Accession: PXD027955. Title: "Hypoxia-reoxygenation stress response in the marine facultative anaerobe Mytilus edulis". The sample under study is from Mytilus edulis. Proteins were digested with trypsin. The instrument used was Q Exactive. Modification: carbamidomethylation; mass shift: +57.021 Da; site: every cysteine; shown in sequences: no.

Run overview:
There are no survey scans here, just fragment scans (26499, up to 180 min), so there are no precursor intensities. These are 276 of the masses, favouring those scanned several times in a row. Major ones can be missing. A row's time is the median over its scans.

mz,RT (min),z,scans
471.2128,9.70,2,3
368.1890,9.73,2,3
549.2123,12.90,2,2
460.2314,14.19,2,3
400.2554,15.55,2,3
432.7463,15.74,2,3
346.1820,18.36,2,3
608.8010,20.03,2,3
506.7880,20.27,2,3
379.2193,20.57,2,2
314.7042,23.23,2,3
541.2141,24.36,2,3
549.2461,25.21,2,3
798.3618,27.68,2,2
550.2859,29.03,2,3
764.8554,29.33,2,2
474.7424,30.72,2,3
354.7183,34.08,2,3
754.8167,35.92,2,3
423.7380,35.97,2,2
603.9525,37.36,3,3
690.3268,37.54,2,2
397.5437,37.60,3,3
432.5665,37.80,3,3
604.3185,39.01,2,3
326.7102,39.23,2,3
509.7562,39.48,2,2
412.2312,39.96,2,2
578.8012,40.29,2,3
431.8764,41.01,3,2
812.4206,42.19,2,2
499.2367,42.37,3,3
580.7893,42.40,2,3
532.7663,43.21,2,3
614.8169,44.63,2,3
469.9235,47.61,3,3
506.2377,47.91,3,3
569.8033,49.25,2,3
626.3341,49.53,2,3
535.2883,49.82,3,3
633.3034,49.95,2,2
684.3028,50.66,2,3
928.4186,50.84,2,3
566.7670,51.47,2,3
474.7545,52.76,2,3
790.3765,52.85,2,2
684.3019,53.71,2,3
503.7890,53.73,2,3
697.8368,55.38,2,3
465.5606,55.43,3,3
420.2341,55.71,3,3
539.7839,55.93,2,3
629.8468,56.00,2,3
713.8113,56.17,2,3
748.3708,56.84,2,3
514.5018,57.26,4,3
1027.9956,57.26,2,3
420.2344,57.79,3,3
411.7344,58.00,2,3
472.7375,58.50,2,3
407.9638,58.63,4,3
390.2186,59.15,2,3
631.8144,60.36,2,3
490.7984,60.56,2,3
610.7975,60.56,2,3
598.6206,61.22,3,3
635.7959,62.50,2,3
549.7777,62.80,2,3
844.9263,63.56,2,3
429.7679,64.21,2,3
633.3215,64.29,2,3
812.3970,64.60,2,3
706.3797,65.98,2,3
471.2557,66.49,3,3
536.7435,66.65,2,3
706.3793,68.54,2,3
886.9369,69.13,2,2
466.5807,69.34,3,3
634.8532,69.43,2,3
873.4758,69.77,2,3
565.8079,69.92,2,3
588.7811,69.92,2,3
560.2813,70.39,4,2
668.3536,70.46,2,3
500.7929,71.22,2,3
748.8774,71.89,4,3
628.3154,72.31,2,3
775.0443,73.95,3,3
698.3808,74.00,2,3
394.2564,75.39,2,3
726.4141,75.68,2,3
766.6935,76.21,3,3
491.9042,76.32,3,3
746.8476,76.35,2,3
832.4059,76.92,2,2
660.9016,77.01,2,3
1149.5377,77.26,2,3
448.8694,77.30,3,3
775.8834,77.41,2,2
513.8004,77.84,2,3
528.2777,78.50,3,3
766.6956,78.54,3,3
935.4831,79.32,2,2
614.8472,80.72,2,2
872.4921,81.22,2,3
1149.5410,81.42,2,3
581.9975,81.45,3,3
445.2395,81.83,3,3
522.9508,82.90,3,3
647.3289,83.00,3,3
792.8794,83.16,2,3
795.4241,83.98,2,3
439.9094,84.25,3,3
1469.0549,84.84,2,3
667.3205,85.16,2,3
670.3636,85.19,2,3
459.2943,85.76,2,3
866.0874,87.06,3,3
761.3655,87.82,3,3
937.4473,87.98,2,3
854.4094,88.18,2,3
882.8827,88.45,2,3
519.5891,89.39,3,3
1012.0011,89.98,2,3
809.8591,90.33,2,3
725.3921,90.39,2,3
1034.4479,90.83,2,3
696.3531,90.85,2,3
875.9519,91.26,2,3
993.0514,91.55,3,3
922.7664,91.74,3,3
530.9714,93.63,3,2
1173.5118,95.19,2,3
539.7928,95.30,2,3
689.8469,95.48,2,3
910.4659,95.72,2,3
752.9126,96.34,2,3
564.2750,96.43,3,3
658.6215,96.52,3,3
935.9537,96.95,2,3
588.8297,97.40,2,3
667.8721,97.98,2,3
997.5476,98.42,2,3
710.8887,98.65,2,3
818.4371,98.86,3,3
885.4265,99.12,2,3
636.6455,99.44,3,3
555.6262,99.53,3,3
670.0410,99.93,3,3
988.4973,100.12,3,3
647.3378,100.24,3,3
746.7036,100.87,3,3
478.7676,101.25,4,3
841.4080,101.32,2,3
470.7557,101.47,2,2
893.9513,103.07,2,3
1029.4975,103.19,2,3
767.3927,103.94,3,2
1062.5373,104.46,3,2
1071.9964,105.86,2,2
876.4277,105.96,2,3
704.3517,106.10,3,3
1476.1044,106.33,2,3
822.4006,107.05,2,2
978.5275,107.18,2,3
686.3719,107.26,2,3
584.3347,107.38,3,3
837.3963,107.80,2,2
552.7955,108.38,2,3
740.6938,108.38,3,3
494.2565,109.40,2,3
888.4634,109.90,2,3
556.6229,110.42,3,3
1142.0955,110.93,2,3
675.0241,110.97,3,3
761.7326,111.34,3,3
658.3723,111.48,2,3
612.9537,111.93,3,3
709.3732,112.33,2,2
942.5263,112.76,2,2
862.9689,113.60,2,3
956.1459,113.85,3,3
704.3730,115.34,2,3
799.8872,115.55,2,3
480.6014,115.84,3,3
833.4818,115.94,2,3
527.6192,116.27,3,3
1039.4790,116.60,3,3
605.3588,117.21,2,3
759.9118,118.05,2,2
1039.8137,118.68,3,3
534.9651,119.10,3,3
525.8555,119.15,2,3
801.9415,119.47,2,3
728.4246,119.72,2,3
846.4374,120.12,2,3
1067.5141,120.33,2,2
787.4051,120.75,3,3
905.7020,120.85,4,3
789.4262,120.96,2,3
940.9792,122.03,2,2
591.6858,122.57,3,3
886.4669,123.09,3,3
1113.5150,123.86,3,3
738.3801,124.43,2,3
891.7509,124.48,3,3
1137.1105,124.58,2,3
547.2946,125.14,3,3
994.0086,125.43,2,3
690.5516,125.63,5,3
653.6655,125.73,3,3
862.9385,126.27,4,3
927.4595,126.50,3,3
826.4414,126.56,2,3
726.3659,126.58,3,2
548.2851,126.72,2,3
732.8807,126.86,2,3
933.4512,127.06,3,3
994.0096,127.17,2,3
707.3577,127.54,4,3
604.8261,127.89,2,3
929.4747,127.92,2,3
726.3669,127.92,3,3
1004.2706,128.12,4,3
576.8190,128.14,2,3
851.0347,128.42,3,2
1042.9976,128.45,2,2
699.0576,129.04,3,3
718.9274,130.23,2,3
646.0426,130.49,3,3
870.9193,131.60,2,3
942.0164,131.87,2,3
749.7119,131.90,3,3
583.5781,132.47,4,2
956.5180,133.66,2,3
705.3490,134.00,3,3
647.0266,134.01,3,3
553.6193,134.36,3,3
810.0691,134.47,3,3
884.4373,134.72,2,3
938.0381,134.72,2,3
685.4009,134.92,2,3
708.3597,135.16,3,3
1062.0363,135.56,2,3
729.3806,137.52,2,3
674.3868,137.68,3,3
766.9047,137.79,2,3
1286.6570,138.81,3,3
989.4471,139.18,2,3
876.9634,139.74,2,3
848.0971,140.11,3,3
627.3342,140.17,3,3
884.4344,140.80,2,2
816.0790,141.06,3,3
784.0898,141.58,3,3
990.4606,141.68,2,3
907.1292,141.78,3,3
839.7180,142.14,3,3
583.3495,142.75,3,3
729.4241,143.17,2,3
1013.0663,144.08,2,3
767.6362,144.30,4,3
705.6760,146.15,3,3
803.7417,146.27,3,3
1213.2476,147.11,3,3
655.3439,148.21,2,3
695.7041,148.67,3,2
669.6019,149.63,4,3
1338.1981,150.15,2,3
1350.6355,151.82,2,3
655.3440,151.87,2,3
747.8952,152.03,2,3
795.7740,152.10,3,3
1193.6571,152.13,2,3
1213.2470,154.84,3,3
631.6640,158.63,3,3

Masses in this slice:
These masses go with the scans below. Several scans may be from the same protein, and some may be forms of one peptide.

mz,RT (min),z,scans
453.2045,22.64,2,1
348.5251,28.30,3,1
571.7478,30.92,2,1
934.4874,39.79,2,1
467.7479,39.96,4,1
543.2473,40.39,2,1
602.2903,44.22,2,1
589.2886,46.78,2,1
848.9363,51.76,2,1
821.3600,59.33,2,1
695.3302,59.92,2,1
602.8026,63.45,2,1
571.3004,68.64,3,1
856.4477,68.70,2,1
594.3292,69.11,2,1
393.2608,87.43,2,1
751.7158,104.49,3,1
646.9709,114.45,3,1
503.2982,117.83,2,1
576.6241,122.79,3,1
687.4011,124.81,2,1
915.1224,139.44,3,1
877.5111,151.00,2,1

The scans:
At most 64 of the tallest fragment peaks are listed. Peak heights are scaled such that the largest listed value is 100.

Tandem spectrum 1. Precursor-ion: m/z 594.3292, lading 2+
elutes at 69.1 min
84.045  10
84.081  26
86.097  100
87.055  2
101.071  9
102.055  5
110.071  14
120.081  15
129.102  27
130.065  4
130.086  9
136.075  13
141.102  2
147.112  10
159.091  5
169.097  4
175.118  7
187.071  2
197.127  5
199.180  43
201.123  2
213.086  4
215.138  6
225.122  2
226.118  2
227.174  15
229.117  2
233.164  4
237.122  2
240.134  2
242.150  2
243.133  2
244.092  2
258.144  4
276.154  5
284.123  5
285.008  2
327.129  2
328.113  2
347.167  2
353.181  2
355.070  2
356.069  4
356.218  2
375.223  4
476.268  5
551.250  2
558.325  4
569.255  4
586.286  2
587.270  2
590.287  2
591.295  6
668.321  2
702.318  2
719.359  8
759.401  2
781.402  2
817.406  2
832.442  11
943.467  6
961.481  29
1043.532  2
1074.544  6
Marked peaks: 147.112 y1 | 276.154 y2 | 375.223 y3 | 476.268 y4 | 591.295 y5 | 719.359 y6 | 832.442 y7 | 961.481 y8 | 227.174 b2 | 356.218 b3 | 129.102 y1-H2O | 130.086 y1-NH3 | 258.144 y2-H2O | 943.467 y8-H2O | 199.180 a2 | 201.123 internal-TV | 215.138 internal-IE-CO | 225.122 internal-IE-H2O | 229.117 internal-VE | 242.150 internal-LQ | 243.133 internal-IE | 244.092 internal-QD | 84.045 imm. E-H2O | 84.081 imm. K-NH3 | 86.097 imm. L/I | 101.071 imm. Q | 102.055 imm. E
Likeliest peptide: IIELQDTVEK
Match probability: 99%

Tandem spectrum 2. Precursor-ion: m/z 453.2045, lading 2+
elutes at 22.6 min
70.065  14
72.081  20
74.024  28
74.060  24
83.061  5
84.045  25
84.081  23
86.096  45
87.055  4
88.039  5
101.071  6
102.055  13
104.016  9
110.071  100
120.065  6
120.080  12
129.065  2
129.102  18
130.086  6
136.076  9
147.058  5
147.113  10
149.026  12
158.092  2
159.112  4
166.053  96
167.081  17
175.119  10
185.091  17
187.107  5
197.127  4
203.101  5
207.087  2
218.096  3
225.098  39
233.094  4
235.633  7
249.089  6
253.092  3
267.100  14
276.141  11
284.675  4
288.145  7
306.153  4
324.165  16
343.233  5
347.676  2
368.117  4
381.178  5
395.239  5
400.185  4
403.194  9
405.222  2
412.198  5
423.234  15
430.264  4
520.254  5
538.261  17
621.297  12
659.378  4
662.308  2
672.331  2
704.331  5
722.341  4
Marked peaks: 166.053 y1 | 267.100 y2 | 225.098 b2 | 324.165 b3 | 423.234 b4 | 538.261 b5 | 102.055 y1-CH4SO | 203.101 y2-CH4SO | 249.089 y2-H2O | 207.087 b2-H2O | 306.153 b3-H2O | 405.222 b4-H2O | 520.254 b5-H2O | 621.297 b6-H2O | 722.341 b7-H2O | 395.239 a4 | 159.112 internal-SV-CO | 187.107 internal-SV | 72.081 imm. V | 74.060 imm. T | 88.039 imm. D | 110.071 imm. H
Likeliest peptide: HSVVDTTM[Oxidation]
Match probability: 99%

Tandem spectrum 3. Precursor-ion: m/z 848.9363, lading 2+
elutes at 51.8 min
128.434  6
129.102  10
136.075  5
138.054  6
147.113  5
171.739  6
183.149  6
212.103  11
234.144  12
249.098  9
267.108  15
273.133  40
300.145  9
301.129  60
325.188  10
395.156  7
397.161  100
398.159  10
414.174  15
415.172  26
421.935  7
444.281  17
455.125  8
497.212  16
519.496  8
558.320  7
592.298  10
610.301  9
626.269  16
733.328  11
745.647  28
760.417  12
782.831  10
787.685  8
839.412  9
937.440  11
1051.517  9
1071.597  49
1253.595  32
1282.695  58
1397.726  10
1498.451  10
Marked peaks: 147.113 y1 | 234.144 y2 | 444.281 y4 | 558.320 y5 | 760.417 y7 | 1071.597 y10 | 1282.695 y12 | 301.129 b2 | 415.172 b3 | 626.269 b5 | 937.440 b8 | 1253.595 b11 | 129.102 y1-H2O | 397.161 b3-H2O | 273.133 a2 | 212.103 internal-NP | 325.188 internal-NPI | 136.075 imm. Y
Likeliest peptide: HYNPNPTLTTNPISK
Match probability: 99%

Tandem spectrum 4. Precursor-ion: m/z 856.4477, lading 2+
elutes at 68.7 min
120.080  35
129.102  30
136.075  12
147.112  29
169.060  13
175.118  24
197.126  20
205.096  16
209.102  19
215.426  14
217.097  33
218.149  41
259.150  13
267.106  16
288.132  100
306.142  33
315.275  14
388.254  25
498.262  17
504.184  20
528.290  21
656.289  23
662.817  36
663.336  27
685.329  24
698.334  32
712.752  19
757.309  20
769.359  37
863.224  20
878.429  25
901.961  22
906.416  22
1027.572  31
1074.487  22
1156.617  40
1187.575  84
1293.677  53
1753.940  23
Marked peaks: 147.112 y1 | 218.149 y2 | 388.254 y4 | 1027.572 y9 | 1156.617 y10 | 1293.677 y11 | 306.142 b3 | 685.329 b6 | 1074.487 b9 | 1187.575 b10 | 662.817 b11++ | 698.334 b12++ | 129.102 y1-H2O | 217.097 b2-H2O | 288.132 b3-H2O | 209.102 internal-HA | 267.106 internal-HE | 120.080 imm. F
Likeliest peptide: FSAIHEFQNLHAVAK
Match probability: 99%

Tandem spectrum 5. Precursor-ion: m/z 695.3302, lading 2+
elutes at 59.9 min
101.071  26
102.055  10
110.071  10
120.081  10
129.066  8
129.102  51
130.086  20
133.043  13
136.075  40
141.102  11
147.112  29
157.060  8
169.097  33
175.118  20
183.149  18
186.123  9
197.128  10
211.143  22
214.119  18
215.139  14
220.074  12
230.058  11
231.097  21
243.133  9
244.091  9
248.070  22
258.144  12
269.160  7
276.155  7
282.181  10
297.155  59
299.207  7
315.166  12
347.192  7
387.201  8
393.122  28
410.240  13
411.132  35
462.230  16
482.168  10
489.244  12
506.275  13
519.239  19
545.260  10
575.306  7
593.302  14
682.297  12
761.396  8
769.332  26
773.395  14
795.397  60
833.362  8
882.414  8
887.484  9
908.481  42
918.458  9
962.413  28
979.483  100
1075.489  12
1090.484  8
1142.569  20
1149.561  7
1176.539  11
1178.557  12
Marked peaks: 147.112 y1 | 276.155 y2 | 462.230 y3 | 962.413 y7 | 1075.489 y8 | 1176.539 y9 | 214.119 b2 | 315.166 b3 | 129.102 y1-H2O | 130.086 y1-NH3 | 258.144 y2-H2O | 297.155 b3-H2O | 410.240 b4-H2O | 186.123 a2 | 101.071 imm. Q | 102.055 imm. E
Likeliest peptide: VNTLNEQEWEK
Match probability: 90%

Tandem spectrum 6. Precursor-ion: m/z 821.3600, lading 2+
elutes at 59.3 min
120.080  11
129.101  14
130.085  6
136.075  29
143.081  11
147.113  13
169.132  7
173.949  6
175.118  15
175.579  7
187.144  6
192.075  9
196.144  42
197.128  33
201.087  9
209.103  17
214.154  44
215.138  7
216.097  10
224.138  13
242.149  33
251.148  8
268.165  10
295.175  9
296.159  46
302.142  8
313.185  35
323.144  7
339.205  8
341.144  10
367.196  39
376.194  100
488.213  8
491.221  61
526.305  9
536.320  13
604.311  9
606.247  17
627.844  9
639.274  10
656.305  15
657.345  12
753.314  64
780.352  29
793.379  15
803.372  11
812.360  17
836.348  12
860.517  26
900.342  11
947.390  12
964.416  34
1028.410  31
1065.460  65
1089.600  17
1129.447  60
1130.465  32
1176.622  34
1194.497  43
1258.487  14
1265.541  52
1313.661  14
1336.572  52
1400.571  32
Marked peaks: 175.118 y1 | 376.194 y4 | 491.221 y5 | 606.247 y6 | 753.314 y7 | 900.342 y8 | 1028.410 y9 | 1129.447 y10 | 1258.487 y11 | 1400.571 y13 | 242.149 b2 | 313.185 b3 | 302.142 y3-NH3 | 836.348 y8-CH4SO | 1065.460 y10-CH4SO | 1194.497 y11-CH4SO | 1265.541 y12-CH4SO | 1336.572 y13-CH4SO | 224.138 b2-H2O | 295.175 b3-H2O | 296.159 b3-NH3 | 367.196 b4-NH3 | 214.154 a2 | 812.360 parent-H2O++ | 143.081 internal-AA | 201.087 internal-AE | 120.080 imm. F
Likeliest peptide: QLAAETQM[Oxidation]FDDGSGR
Match probability: 99%

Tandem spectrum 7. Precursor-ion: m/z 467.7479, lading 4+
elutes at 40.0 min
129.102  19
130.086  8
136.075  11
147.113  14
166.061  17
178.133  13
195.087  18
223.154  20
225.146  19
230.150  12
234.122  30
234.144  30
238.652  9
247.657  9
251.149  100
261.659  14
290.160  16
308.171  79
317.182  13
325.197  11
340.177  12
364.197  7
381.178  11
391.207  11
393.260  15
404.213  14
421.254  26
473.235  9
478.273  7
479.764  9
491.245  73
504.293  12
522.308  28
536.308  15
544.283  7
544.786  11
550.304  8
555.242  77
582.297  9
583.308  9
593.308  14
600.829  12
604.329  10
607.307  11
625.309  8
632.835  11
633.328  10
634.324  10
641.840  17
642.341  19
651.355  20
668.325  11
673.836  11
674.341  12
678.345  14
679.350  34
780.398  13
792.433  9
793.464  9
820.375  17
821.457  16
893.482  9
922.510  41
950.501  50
Marked peaks: 147.113 y1 | 234.144 y2 | 381.178 y3 | 555.242 y5 | 668.325 y6 | 625.309 y11++ | 673.836 y12++ | 251.149 b2 | 308.171 b3 | 421.254 b4 | 522.308 b5 | 261.659 b5++ | 536.308 b10++ | 600.829 b11++ | 129.102 y1-H2O | 130.086 y1-NH3 | 317.182 y3-CH4SO | 404.213 y4-CH4SO | 491.245 y5-CH4SO | 604.329 y6-CH4SO | 593.308 y11-CH4SO++ | 641.840 y12-CH4SO++ | 290.160 b3-H2O | 504.293 b5-H2O | 223.154 a2 | 393.260 a4 | 195.087 internal-HG | 325.197 internal-PAR | 550.304 internal-PARPQ | 679.350 internal-PARPQE | 642.341 y12-CH4SO++ M+1 | 674.341 y12++ M+1
Likeliest peptide: LHGLTPARPQELSSM[Oxidation]SK
Match probability: 99%

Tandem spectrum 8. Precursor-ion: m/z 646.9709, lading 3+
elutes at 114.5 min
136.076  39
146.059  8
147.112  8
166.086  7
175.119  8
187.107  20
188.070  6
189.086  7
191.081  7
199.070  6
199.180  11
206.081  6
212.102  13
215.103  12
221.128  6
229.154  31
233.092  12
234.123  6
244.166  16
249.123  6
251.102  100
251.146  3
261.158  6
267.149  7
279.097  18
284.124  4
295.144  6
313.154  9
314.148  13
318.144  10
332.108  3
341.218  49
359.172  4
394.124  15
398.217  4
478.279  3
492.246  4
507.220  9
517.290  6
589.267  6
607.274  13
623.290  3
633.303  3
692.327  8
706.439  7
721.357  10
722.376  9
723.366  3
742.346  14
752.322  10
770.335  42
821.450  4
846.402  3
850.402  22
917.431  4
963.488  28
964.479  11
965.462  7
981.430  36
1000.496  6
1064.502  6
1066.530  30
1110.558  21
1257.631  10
Marked peaks: 147.112 y1 | 244.166 y2 | 341.218 y3 | 478.279 y4 | 721.357 y6 | 850.402 y7 | 963.488 y8 | 1110.558 y9 | 1257.631 y10 | 723.366 y12++ | 279.097 b2 | 394.124 b3 | 251.102 a2 | 187.107 internal-VS | 189.086 internal-ST | 215.103 internal-DV | 221.128 internal-TF-CO | 249.123 internal-TF | 261.158 internal-FL | 267.149 internal-FF-CO | 295.144 internal-FF | 136.076 imm. Y
Likeliest peptide: DYDVSTFFLEENHPPK picked at isotope +1
Match probability: 99%

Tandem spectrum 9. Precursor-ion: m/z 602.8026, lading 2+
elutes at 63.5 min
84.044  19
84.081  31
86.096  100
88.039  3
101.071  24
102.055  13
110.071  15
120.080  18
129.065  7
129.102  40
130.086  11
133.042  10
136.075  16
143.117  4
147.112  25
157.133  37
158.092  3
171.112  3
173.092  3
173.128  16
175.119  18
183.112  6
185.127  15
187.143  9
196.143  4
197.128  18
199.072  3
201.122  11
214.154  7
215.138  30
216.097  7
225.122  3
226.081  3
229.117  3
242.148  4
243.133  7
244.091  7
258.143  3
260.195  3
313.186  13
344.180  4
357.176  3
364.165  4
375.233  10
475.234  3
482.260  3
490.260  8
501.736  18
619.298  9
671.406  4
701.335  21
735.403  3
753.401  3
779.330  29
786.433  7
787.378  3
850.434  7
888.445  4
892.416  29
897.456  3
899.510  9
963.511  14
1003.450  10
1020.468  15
Marked peaks: 175.119 y1 | 375.233 y3 | 490.260 y4 | 619.298 y5 | 779.330 y6 | 892.416 y7 | 1020.468 y8 | 185.127 b2 | 313.186 b3 | 158.092 y1-NH3 | 1003.450 y8-NH3 | 501.736 y8-H2O++ | 157.133 a2 | 84.044 imm. E-H2O | 86.096 imm. L/I | 88.039 imm. D | 101.071 imm. Q | 102.055 imm. E | 133.042 imm. C(cam)
Likeliest peptide: AIQICEDSIR
Match probability: 99%

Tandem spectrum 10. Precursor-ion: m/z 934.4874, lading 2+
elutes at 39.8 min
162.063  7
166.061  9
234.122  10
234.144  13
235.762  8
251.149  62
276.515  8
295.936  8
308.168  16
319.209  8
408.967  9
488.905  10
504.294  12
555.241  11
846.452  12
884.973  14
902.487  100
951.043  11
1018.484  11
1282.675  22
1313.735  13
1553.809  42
The same neutral mass as scan 7, at another charge and at about the same time. The peaks in common include that scan's b2, b3, y2 and y5.
Marked peaks: 234.144 y2 | 555.241 y5 | 251.149 b2 | 308.168 b3 | 1313.735 b12 | 1282.675 y12-CH4SO | 504.294 b5-H2O | 902.487 parent-CH4SO++
Likeliest peptide: LHGLTPARPQELSSM[Oxidation]SK
Match probability: 90%

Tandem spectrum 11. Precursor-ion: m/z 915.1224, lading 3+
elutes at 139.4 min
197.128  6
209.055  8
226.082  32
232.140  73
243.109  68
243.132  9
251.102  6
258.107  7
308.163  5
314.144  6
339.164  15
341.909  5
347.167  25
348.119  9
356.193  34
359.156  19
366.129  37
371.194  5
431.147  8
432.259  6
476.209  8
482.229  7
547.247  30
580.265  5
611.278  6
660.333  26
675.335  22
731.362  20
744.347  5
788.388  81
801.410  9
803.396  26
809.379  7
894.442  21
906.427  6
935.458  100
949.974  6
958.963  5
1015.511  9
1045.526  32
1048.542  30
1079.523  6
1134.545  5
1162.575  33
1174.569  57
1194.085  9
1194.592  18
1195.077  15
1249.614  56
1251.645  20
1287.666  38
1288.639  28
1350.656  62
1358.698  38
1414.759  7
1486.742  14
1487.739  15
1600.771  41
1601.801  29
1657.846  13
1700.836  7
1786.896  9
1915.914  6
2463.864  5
Marked peaks: 432.259 y3 | 675.335 y5 | 803.396 y6 | 1045.526 y8 | 1174.569 y9 | 1287.666 y10 | 1358.698 y11 | 1486.742 y12 | 1601.801 y13 | 1700.836 y14 | 894.442 y15++ | 958.963 y16++ | 1015.511 y17++ | 1194.592 y20++ | 243.109 b2 | 356.193 b3 | 949.974 y16-H2O++ | 226.082 b2-NH3 | 339.164 b3-NH3 | 359.156 internal-TQE | 371.194 internal-QEL | 1487.739 y12 M+1
Likeliest peptide: NQLTQELESVN[Deamidated]QALEEIQNEKER
Match probability: 65%
Also possible: NQLTQELESVNQ[Deamidated]ALEEIQNEKER 15%; NQLTQELESVNQALEEIQNEKER picked at isotope +1 10%

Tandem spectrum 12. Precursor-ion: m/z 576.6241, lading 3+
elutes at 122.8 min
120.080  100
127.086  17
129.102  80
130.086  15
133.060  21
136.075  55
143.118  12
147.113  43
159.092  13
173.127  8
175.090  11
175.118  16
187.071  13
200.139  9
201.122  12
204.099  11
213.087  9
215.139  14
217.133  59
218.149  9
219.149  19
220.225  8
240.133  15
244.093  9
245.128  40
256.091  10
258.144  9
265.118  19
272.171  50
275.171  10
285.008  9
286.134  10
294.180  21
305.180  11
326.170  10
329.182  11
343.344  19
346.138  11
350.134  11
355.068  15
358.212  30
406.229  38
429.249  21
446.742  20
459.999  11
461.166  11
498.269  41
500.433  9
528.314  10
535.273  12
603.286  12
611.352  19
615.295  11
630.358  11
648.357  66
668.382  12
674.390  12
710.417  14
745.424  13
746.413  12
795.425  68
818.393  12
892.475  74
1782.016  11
Marked peaks: 147.113 y1 | 218.149 y2 | 305.180 y3 | 406.229 y4 | 535.273 y5 | 648.357 y6 | 795.425 y7 | 892.475 y8 | 446.742 y8++ | 129.102 y1-H2O | 130.086 y1-NH3 | 200.139 y2-H2O | 201.122 y2-NH3 | 346.138 b3-H2O | 461.166 b4-H2O | 265.118 a2 | 187.071 internal-AD | 217.133 internal-PF-CO | 240.133 internal-SLG-H2O | 245.128 internal-PF | 258.144 internal-SLG | 350.134 internal-YAD | 358.212 internal-PFL | 120.080 imm. F | 136.075 imm. Y
Likeliest peptide: EYADSLGVPFLETSAK picked at isotope +1
Match probability: 99%

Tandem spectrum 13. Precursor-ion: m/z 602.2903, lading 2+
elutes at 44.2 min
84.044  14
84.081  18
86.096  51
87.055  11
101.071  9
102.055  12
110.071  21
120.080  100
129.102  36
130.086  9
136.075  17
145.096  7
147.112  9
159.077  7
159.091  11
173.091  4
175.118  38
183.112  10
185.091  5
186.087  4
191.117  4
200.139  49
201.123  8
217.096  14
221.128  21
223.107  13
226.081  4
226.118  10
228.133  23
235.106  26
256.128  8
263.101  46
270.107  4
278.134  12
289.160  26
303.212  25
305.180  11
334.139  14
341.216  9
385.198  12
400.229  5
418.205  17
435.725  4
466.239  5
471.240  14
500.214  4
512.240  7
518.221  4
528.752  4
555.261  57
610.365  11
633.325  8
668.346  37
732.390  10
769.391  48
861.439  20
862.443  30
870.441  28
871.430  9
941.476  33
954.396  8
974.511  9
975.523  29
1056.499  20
Marked peaks: 175.118 y1 | 289.160 y2 | 418.205 y3 | 555.261 y4 | 668.346 y5 | 769.391 y6 | 385.198 y6++ | 870.441 y7 | 435.725 y7++ | 941.476 y8 | 471.240 y8++ | 1056.499 y9 | 528.752 y9++ | 263.101 b2 | 334.139 b3 | 518.221 b5-H2O | 235.106 a2 | 145.096 internal-AT-CO | 173.091 internal-AT | 84.044 imm. E-H2O | 86.096 imm. L/I | 87.055 imm. N | 102.055 imm. E | 110.071 imm. H | 120.080 imm. F
Likeliest peptide: FDATTLHENR
Match probability: 99%

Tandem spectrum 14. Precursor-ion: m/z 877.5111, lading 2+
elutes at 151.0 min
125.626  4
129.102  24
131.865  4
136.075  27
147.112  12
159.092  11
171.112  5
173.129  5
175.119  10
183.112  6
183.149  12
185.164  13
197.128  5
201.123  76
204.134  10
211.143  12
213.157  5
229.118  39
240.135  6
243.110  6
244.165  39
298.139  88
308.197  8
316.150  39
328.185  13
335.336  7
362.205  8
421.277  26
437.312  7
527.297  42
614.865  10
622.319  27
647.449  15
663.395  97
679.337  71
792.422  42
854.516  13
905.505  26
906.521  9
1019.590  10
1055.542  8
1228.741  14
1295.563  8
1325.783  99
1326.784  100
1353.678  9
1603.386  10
Marked peaks: 147.112 y1 | 204.134 y2 | 362.205 y4 | 622.319 y6 | 679.337 y7 | 792.422 y8 | 905.505 y9 | 1228.741 y12 | 614.865 y12++ | 1325.783 y13 | 663.395 y13++ | 229.118 b2 | 316.150 b3 | 129.102 y1-H2O | 298.139 b3-H2O | 201.123 a2 | 171.112 internal-LG | 183.149 internal-LP-CO | 211.143 internal-LP | 308.197 internal-LPP | 421.277 internal-LPPL | 437.312 internal-PLLL | 647.449 internal-PPLLLL | 136.075 imm. Y | 1326.784 y13 M+1
Likeliest peptide: DLSLPPLLLLGPYGTGK
Match probability: 99%

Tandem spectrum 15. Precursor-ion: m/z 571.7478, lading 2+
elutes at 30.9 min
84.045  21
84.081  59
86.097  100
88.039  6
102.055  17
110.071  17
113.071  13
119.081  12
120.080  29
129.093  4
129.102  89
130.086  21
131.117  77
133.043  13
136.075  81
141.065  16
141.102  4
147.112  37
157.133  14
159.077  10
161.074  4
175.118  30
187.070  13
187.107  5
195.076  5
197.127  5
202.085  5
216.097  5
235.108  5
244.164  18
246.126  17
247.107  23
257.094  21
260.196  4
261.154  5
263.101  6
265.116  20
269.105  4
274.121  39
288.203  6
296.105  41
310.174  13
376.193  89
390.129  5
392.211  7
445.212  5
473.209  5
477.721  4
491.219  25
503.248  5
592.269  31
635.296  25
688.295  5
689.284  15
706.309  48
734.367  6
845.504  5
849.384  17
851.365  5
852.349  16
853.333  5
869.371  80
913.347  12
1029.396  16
Marked peaks: 175.118 y1 | 376.193 y3 | 491.219 y4 | 592.269 y5 | 706.309 y6 | 869.371 y7 | 1029.396 y8 | 274.121 b2 | 473.209 y4-H2O | 688.295 y6-H2O | 689.284 y6-NH3 | 851.365 y7-H2O | 852.349 y7-NH3 | 246.126 a2 | 216.097 internal-NT | 86.097 imm. L/I | 133.043 imm. C(cam) | 136.075 imm. Y
Likeliest peptide: LCYNTN[Deamidated]SNR
Match probability: 95%

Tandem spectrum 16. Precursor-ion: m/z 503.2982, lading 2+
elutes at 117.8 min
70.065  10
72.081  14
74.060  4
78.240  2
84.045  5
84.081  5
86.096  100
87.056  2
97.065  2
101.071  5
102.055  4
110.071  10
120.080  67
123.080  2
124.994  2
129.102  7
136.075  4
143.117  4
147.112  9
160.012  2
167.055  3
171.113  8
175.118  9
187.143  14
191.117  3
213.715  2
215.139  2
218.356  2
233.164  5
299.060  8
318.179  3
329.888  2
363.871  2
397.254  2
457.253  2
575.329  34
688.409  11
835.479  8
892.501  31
Marked peaks: 175.118 y1 | 575.329 y4 | 688.409 y5 | 835.479 y6 | 892.501 y7 | 171.113 b2 | 318.179 b3 | 457.253 y3-NH3 | 143.117 a2 | 187.143 internal-IT-CO | 215.139 internal-IT | 74.060 imm. T | 86.096 imm. L/I | 120.080 imm. F
Likeliest peptide: IGFITWLR
Match probability: 99%

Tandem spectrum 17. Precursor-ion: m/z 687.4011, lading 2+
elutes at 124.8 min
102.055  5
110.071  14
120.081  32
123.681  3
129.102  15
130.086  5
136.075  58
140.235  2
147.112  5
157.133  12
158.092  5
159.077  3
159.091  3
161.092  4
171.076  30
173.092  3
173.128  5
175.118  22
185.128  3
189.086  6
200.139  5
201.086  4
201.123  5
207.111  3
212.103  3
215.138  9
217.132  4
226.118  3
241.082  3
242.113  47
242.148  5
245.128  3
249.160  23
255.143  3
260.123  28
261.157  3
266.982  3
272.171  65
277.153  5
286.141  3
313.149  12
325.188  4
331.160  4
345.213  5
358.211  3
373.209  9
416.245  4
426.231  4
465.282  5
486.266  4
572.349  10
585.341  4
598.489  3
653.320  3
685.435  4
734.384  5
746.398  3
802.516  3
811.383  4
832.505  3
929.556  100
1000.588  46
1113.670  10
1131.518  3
Marked peaks: 175.118 y1 | 572.349 y5 | 685.435 y6 | 832.505 y7 | 929.556 y8 | 465.282 y8++ | 1000.588 y9 | 1113.670 y10 | 189.086 b2 | 260.123 b3 | 373.209 b4 | 158.092 y1-NH3 | 171.076 b2-H2O | 242.113 b3-H2O | 426.231 b5-H2O | 161.092 a2 | 345.213 a4 | 157.133 internal-AI-CO | 159.077 internal-SA | 185.128 internal-AI | 217.132 internal-PF-CO | 242.148 internal-LQ | 245.128 internal-PF | 261.157 internal-FL | 358.211 internal-PFL | 585.341 internal-PFLQV | 120.081 imm. F
Likeliest peptide: TSAIAPFLQVLGR picked at isotope +1
Match probability: 99%

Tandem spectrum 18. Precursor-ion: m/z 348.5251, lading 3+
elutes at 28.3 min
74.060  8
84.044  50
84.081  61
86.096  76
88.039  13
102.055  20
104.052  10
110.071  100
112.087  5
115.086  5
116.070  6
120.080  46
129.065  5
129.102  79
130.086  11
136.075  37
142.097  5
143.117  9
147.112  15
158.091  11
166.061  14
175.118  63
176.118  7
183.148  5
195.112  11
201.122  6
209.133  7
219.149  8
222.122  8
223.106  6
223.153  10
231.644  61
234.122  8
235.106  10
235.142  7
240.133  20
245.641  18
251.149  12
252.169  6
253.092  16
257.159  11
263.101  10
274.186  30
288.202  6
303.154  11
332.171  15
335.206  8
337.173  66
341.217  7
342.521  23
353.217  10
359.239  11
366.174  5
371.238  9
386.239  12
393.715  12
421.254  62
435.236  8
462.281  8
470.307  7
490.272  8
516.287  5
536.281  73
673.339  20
Marked peaks: 175.118 y1 | 274.186 y2 | 421.254 y3 | 536.281 y4 | 673.339 y5 | 337.173 y5++ | 393.715 y6++ | 158.091 y1-NH3 | 257.159 y2-NH3 | 240.133 b2-H2O | 353.217 b3-H2O | 490.272 b4-H2O | 245.641 b4-H2O++ | 303.154 b5-H2O++ | 102.055 a1 | 342.521 parent-H2O+++ | 223.153 internal-IH-CO | 235.106 internal-DF-CO | 251.149 internal-IH | 253.092 internal-HD | 263.101 internal-DF | 366.174 internal-IHD | 84.044 imm. E-H2O | 84.081 imm. K-NH3 | 86.096 imm. L/I | 88.039 imm. D | 110.071 imm. H | 112.087 imm. R-NH3 | 120.080 imm. F
Likeliest peptide: EKIHDFVR
Match probability: 99%

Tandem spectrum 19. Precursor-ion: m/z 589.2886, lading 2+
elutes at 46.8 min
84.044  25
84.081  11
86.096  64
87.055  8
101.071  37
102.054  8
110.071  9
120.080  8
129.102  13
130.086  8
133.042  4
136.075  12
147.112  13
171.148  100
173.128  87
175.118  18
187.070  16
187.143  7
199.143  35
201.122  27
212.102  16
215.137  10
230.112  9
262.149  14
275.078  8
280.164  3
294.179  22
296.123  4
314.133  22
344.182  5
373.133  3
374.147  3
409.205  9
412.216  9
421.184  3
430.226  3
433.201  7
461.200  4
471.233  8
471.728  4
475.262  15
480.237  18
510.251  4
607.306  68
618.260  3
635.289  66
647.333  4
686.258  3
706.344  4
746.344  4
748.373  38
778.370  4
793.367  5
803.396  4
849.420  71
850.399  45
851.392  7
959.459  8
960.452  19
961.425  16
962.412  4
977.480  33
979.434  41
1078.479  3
Marked peaks: 147.112 y1 | 294.179 y2 | 409.205 y3 | 510.251 y4 | 607.306 y5 | 793.367 y7 | 850.399 y8 | 979.434 y9 | 199.143 b2 | 129.102 y1-H2O | 130.086 y1-NH3 | 961.425 y9-H2O | 962.412 y9-NH3 | 171.148 a2 | 296.123 internal-PTD-H2O | 314.133 internal-PTD | 373.133 internal-EGGE | 461.200 internal-PTDF | 84.044 imm. E-H2O | 84.081 imm. K-NH3 | 102.054 imm. E | 120.080 imm. F
Likeliest peptide: VVEGGEPTDFK
Match probability: 99%
Likely interfering peptide: SLQTICNVSR/2 at m/z 589.30, with 175.118 y1 | 201.122 b2 | 262.149 y2 | 430.226 b4 | 475.262 y4 | 635.289 y5 | 748.373 y6 | 849.420 y7 | 977.480 y8

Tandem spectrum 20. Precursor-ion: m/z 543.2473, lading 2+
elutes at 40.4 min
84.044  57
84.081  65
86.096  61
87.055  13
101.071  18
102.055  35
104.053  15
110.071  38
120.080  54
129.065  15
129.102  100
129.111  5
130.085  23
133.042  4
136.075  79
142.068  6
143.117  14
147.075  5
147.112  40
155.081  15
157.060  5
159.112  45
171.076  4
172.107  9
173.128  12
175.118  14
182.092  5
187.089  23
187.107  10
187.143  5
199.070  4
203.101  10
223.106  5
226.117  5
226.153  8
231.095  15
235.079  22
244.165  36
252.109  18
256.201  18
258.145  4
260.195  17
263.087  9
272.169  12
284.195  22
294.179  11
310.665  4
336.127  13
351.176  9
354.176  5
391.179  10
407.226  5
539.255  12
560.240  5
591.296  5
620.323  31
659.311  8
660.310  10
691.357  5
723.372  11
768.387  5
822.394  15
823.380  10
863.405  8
Marked peaks: 147.112 y1 | 391.179 y3 | 591.296 y5 | 129.102 y1-H2O | 130.085 y1-NH3 | 258.145 y2-H2O | 199.070 b2-NH3 | 84.044 imm. E-H2O | 84.081 imm. K-NH3 | 86.096 imm. L/I | 87.055 imm. N | 102.055 imm. E | 136.075 imm. Y
Likeliest peptide: TNDYSLDEK picked at isotope +1
Match probability: 40%
Also possible: MMMTSGEAVK picked at isotope +1 15%

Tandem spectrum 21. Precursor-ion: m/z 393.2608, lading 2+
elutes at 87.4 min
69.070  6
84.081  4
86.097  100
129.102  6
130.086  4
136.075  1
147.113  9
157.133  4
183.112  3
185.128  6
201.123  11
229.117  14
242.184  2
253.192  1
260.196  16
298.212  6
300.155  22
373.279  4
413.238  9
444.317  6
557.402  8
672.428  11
Marked peaks: 147.113 y1 | 260.196 y2 | 373.279 y3 | 444.317 y4 | 557.402 y5 | 672.428 y6 | 229.117 b2 | 413.238 b4 | 129.102 y1-H2O | 130.086 y1-NH3 | 242.184 y2-H2O | 201.123 a2 | 157.133 internal-LA-CO | 185.128 internal-LA | 298.212 internal-LAI | 300.155 internal-DLA | 84.081 imm. K-NH3 | 86.097 imm. L/I
Likeliest peptide: IDLAILK
Match probability: 45%
Also possible: LDLALLK 45%

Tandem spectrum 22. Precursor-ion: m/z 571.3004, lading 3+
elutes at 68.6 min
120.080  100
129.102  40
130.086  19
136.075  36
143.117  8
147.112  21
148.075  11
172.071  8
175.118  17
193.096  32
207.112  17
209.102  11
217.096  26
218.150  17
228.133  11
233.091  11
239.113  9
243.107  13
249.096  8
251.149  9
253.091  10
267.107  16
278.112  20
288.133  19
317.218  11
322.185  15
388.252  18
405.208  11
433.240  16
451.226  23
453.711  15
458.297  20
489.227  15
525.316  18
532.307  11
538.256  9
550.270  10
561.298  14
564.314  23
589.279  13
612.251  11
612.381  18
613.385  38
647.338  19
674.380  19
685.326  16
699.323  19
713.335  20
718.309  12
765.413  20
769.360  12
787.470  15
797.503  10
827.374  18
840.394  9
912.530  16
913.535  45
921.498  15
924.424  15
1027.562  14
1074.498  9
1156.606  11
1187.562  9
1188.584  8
Same neutral mass as scan 4, at another charge and at about the same time. Recurring here: scan 4's b6, b9, b10, y1, y2, y4, y9 and y10.
Marked peaks: 147.112 y1 | 218.150 y2 | 317.218 y3 | 388.252 y4 | 525.316 y5 | 1027.562 y9 | 1156.606 y10 | 647.338 y11++ | 685.326 b6 | 1074.498 b9 | 1187.562 b10 | 129.102 y1-H2O | 130.086 y1-NH3 | 217.096 b2-H2O | 288.133 b3-H2O | 207.112 a2 | 322.185 internal-AIH | 451.226 internal-AIHE | 120.080 imm. F
Likeliest peptide: FSAIHEFQNLHAVAK
Match probability: 99%

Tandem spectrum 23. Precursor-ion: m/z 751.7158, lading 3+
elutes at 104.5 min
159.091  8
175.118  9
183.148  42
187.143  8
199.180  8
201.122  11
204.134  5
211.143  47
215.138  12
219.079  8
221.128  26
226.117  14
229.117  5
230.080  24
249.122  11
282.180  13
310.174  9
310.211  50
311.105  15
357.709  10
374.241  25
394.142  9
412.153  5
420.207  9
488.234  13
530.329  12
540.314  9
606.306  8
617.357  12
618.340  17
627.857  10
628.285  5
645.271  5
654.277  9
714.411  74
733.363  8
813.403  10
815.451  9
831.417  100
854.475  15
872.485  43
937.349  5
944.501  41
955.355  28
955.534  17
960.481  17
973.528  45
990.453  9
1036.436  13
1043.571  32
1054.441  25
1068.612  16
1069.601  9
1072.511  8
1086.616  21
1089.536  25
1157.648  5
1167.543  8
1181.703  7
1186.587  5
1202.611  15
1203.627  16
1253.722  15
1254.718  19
Marked peaks: 374.241 y4 | 530.329 y6 | 617.357 y7 | 714.411 y8 | 357.709 y8++ | 815.451 y9 | 872.485 y10 | 973.528 y11 | 1086.616 y12 | 311.105 b2 | 412.153 b3 | 654.277 b5 | 955.355 b8 | 1054.441 b9 | 1167.543 b10 | 854.475 y10-H2O | 955.534 y11-H2O | 1068.612 y12-H2O | 1069.601 y12-NH3 | 1181.703 y13-H2O | 394.142 b3-H2O | 937.349 b8-H2O | 1036.436 b9-H2O
Likeliest peptide: YM[Oxidation]TLEEGDVILTGTPSGVGGLK
Match probability: 99%

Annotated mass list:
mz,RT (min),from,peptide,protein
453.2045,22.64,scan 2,HSVVDTTM[Oxidation],Uncharacterized protein (A0A8S3TCP7)
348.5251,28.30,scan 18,EKIHDFVR,Glycogen [starch] synthase (A0A8S3RBC4)
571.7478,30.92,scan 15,LCYNTN[Deamidated]SNR,Large ribosomal subunit protein eL34 (A0A8S3V270)
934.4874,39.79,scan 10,LHGLTPARPQELSSM[Oxidation]SK,Large ribosomal subunit protein eL34 (A0A8S3V270)
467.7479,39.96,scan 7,LHGLTPARPQELSSM[Oxidation]SK,Large ribosomal subunit protein eL34 (A0A8S3V270)
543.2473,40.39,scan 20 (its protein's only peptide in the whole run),TNDYSLDEK picked at isotope +1 (only a guess),"Probable helicase with zinc finger domain (A0A8S3UP86), if the peptide is right (rests on one peptide)"
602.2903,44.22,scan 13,FDATTLHENR,HP domain-containing protein (A0A8S3SYM4)
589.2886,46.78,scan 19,VVEGGEPTDFK,HP domain-containing protein (A0A8S3SYM4)
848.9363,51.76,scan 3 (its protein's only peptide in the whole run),HYNPNPTLTTNPISK,ABCC4 (A0A8S3TGK0) (rests on one peptide)
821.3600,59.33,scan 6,QLAAETQM[Oxidation]FDDGSGR,HP domain-containing protein (A0A8S3SYM4)
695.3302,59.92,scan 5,VNTLNEQEWEK,"Liprin-alpha-3,Liprin-alpha-1,Kazrin,Liprin-alpha -2,Liprin-alpha,Liprin-alpha-4 (A0A8S3UUT9)"
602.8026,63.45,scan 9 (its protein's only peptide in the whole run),AIQICEDSIR,Uncharacterized protein (A0A8S3RFE0) (rests on one peptide)
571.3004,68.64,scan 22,FSAIHEFQNLHAVAK,Glycogen [starch] synthase (A0A8S3RBC4)
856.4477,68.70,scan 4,FSAIHEFQNLHAVAK,Glycogen [starch] synthase (A0A8S3RBC4)
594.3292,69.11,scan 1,IIELQDTVEK,"Liprin-alpha-3,Liprin-alpha-1,Kazrin,Liprin-alpha -2,Liprin-alpha,Liprin-alpha-4 (A0A8S3UUT9)"
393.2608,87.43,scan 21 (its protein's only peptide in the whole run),IDLAILK (I or L uncertain),GRIN2B (A0A8S3UJZ2) (rests on one peptide)
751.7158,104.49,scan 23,YM[Oxidation]TLEEGDVILTGTPSGVGGLK,"Oxaloacetate tautomerase FAHD1, mitochondrial (A0A8S3T1B3)"
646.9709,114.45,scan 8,DYDVSTFFLEENHPPK picked at isotope +1,SRGAP (A0A8S3SW40)
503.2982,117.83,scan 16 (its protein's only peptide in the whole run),IGFITWLR,Very-long-chain (3R)-3-hydroxyacyl-CoA dehydratase (A0A8S3PYZ2) (rests on one peptide)
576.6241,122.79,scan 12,EYADSLGVPFLETSAK picked at isotope +1,RAB1A (A0A8S3RBN7)
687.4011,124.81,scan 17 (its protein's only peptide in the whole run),TSAIAPFLQVLGR picked at isotope +1,Very-long-chain (3R)-3-hydroxyacyl-CoA dehydratase (A0A8S3PYZ2) (rests on one peptide)
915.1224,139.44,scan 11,NQLTQELESVN[Deamidated]QALEEIQNEKER (uncertain),"Liprin-alpha-3,Liprin-alpha-1,Kazrin,Liprin-alpha -2,Liprin-alpha,Liprin-alpha-4 (A0A8S3UUT9)"
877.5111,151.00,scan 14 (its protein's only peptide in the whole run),DLSLPPLLLLGPYGTGK,Probable helicase with zinc finger domain (A0A8S3UP86) (rests on one peptide)

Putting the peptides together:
- Scans 1, 5 and 11: 3 peptides of Liprin-alpha-3,Liprin-alpha-1,Kazrin,Liprin-alpha -2,Liprin-alpha,Liprin-alpha-4 (MEDL_61073, A0A8S3UUT9). These scans cover residues 252-261, 477-499 and 555-565 of its 1149 residues.
- Scans 4, 18 and 22: 2 peptides of Glycogen [starch] synthase (MEDL_19582, A0A8S3RBC4). These scans cover residues 258-280 of its 652 residues.
- Scans 6, 13 and 19: 3 peptides of HP domain-containing protein (MEDL_37849, A0A8S3SYM4). These scans cover residues 79-89 and 118-142 of its 490 residues.
- Scans 7, 10 and 15: 2 peptides of Large ribosomal subunit protein eL34 (MEDL_63093, A0A8S3V270). These scans cover residues 97-105 and 137-153 of its 202 residues.
- Scans 16 and 17: 2 peptides of Very-long-chain (3R)-3-hydroxyacyl-CoA dehydratase (MEDL_3378, A0A8S3PYZ2). These scans cover residues 741-753 and 800-807 of its 892 residues.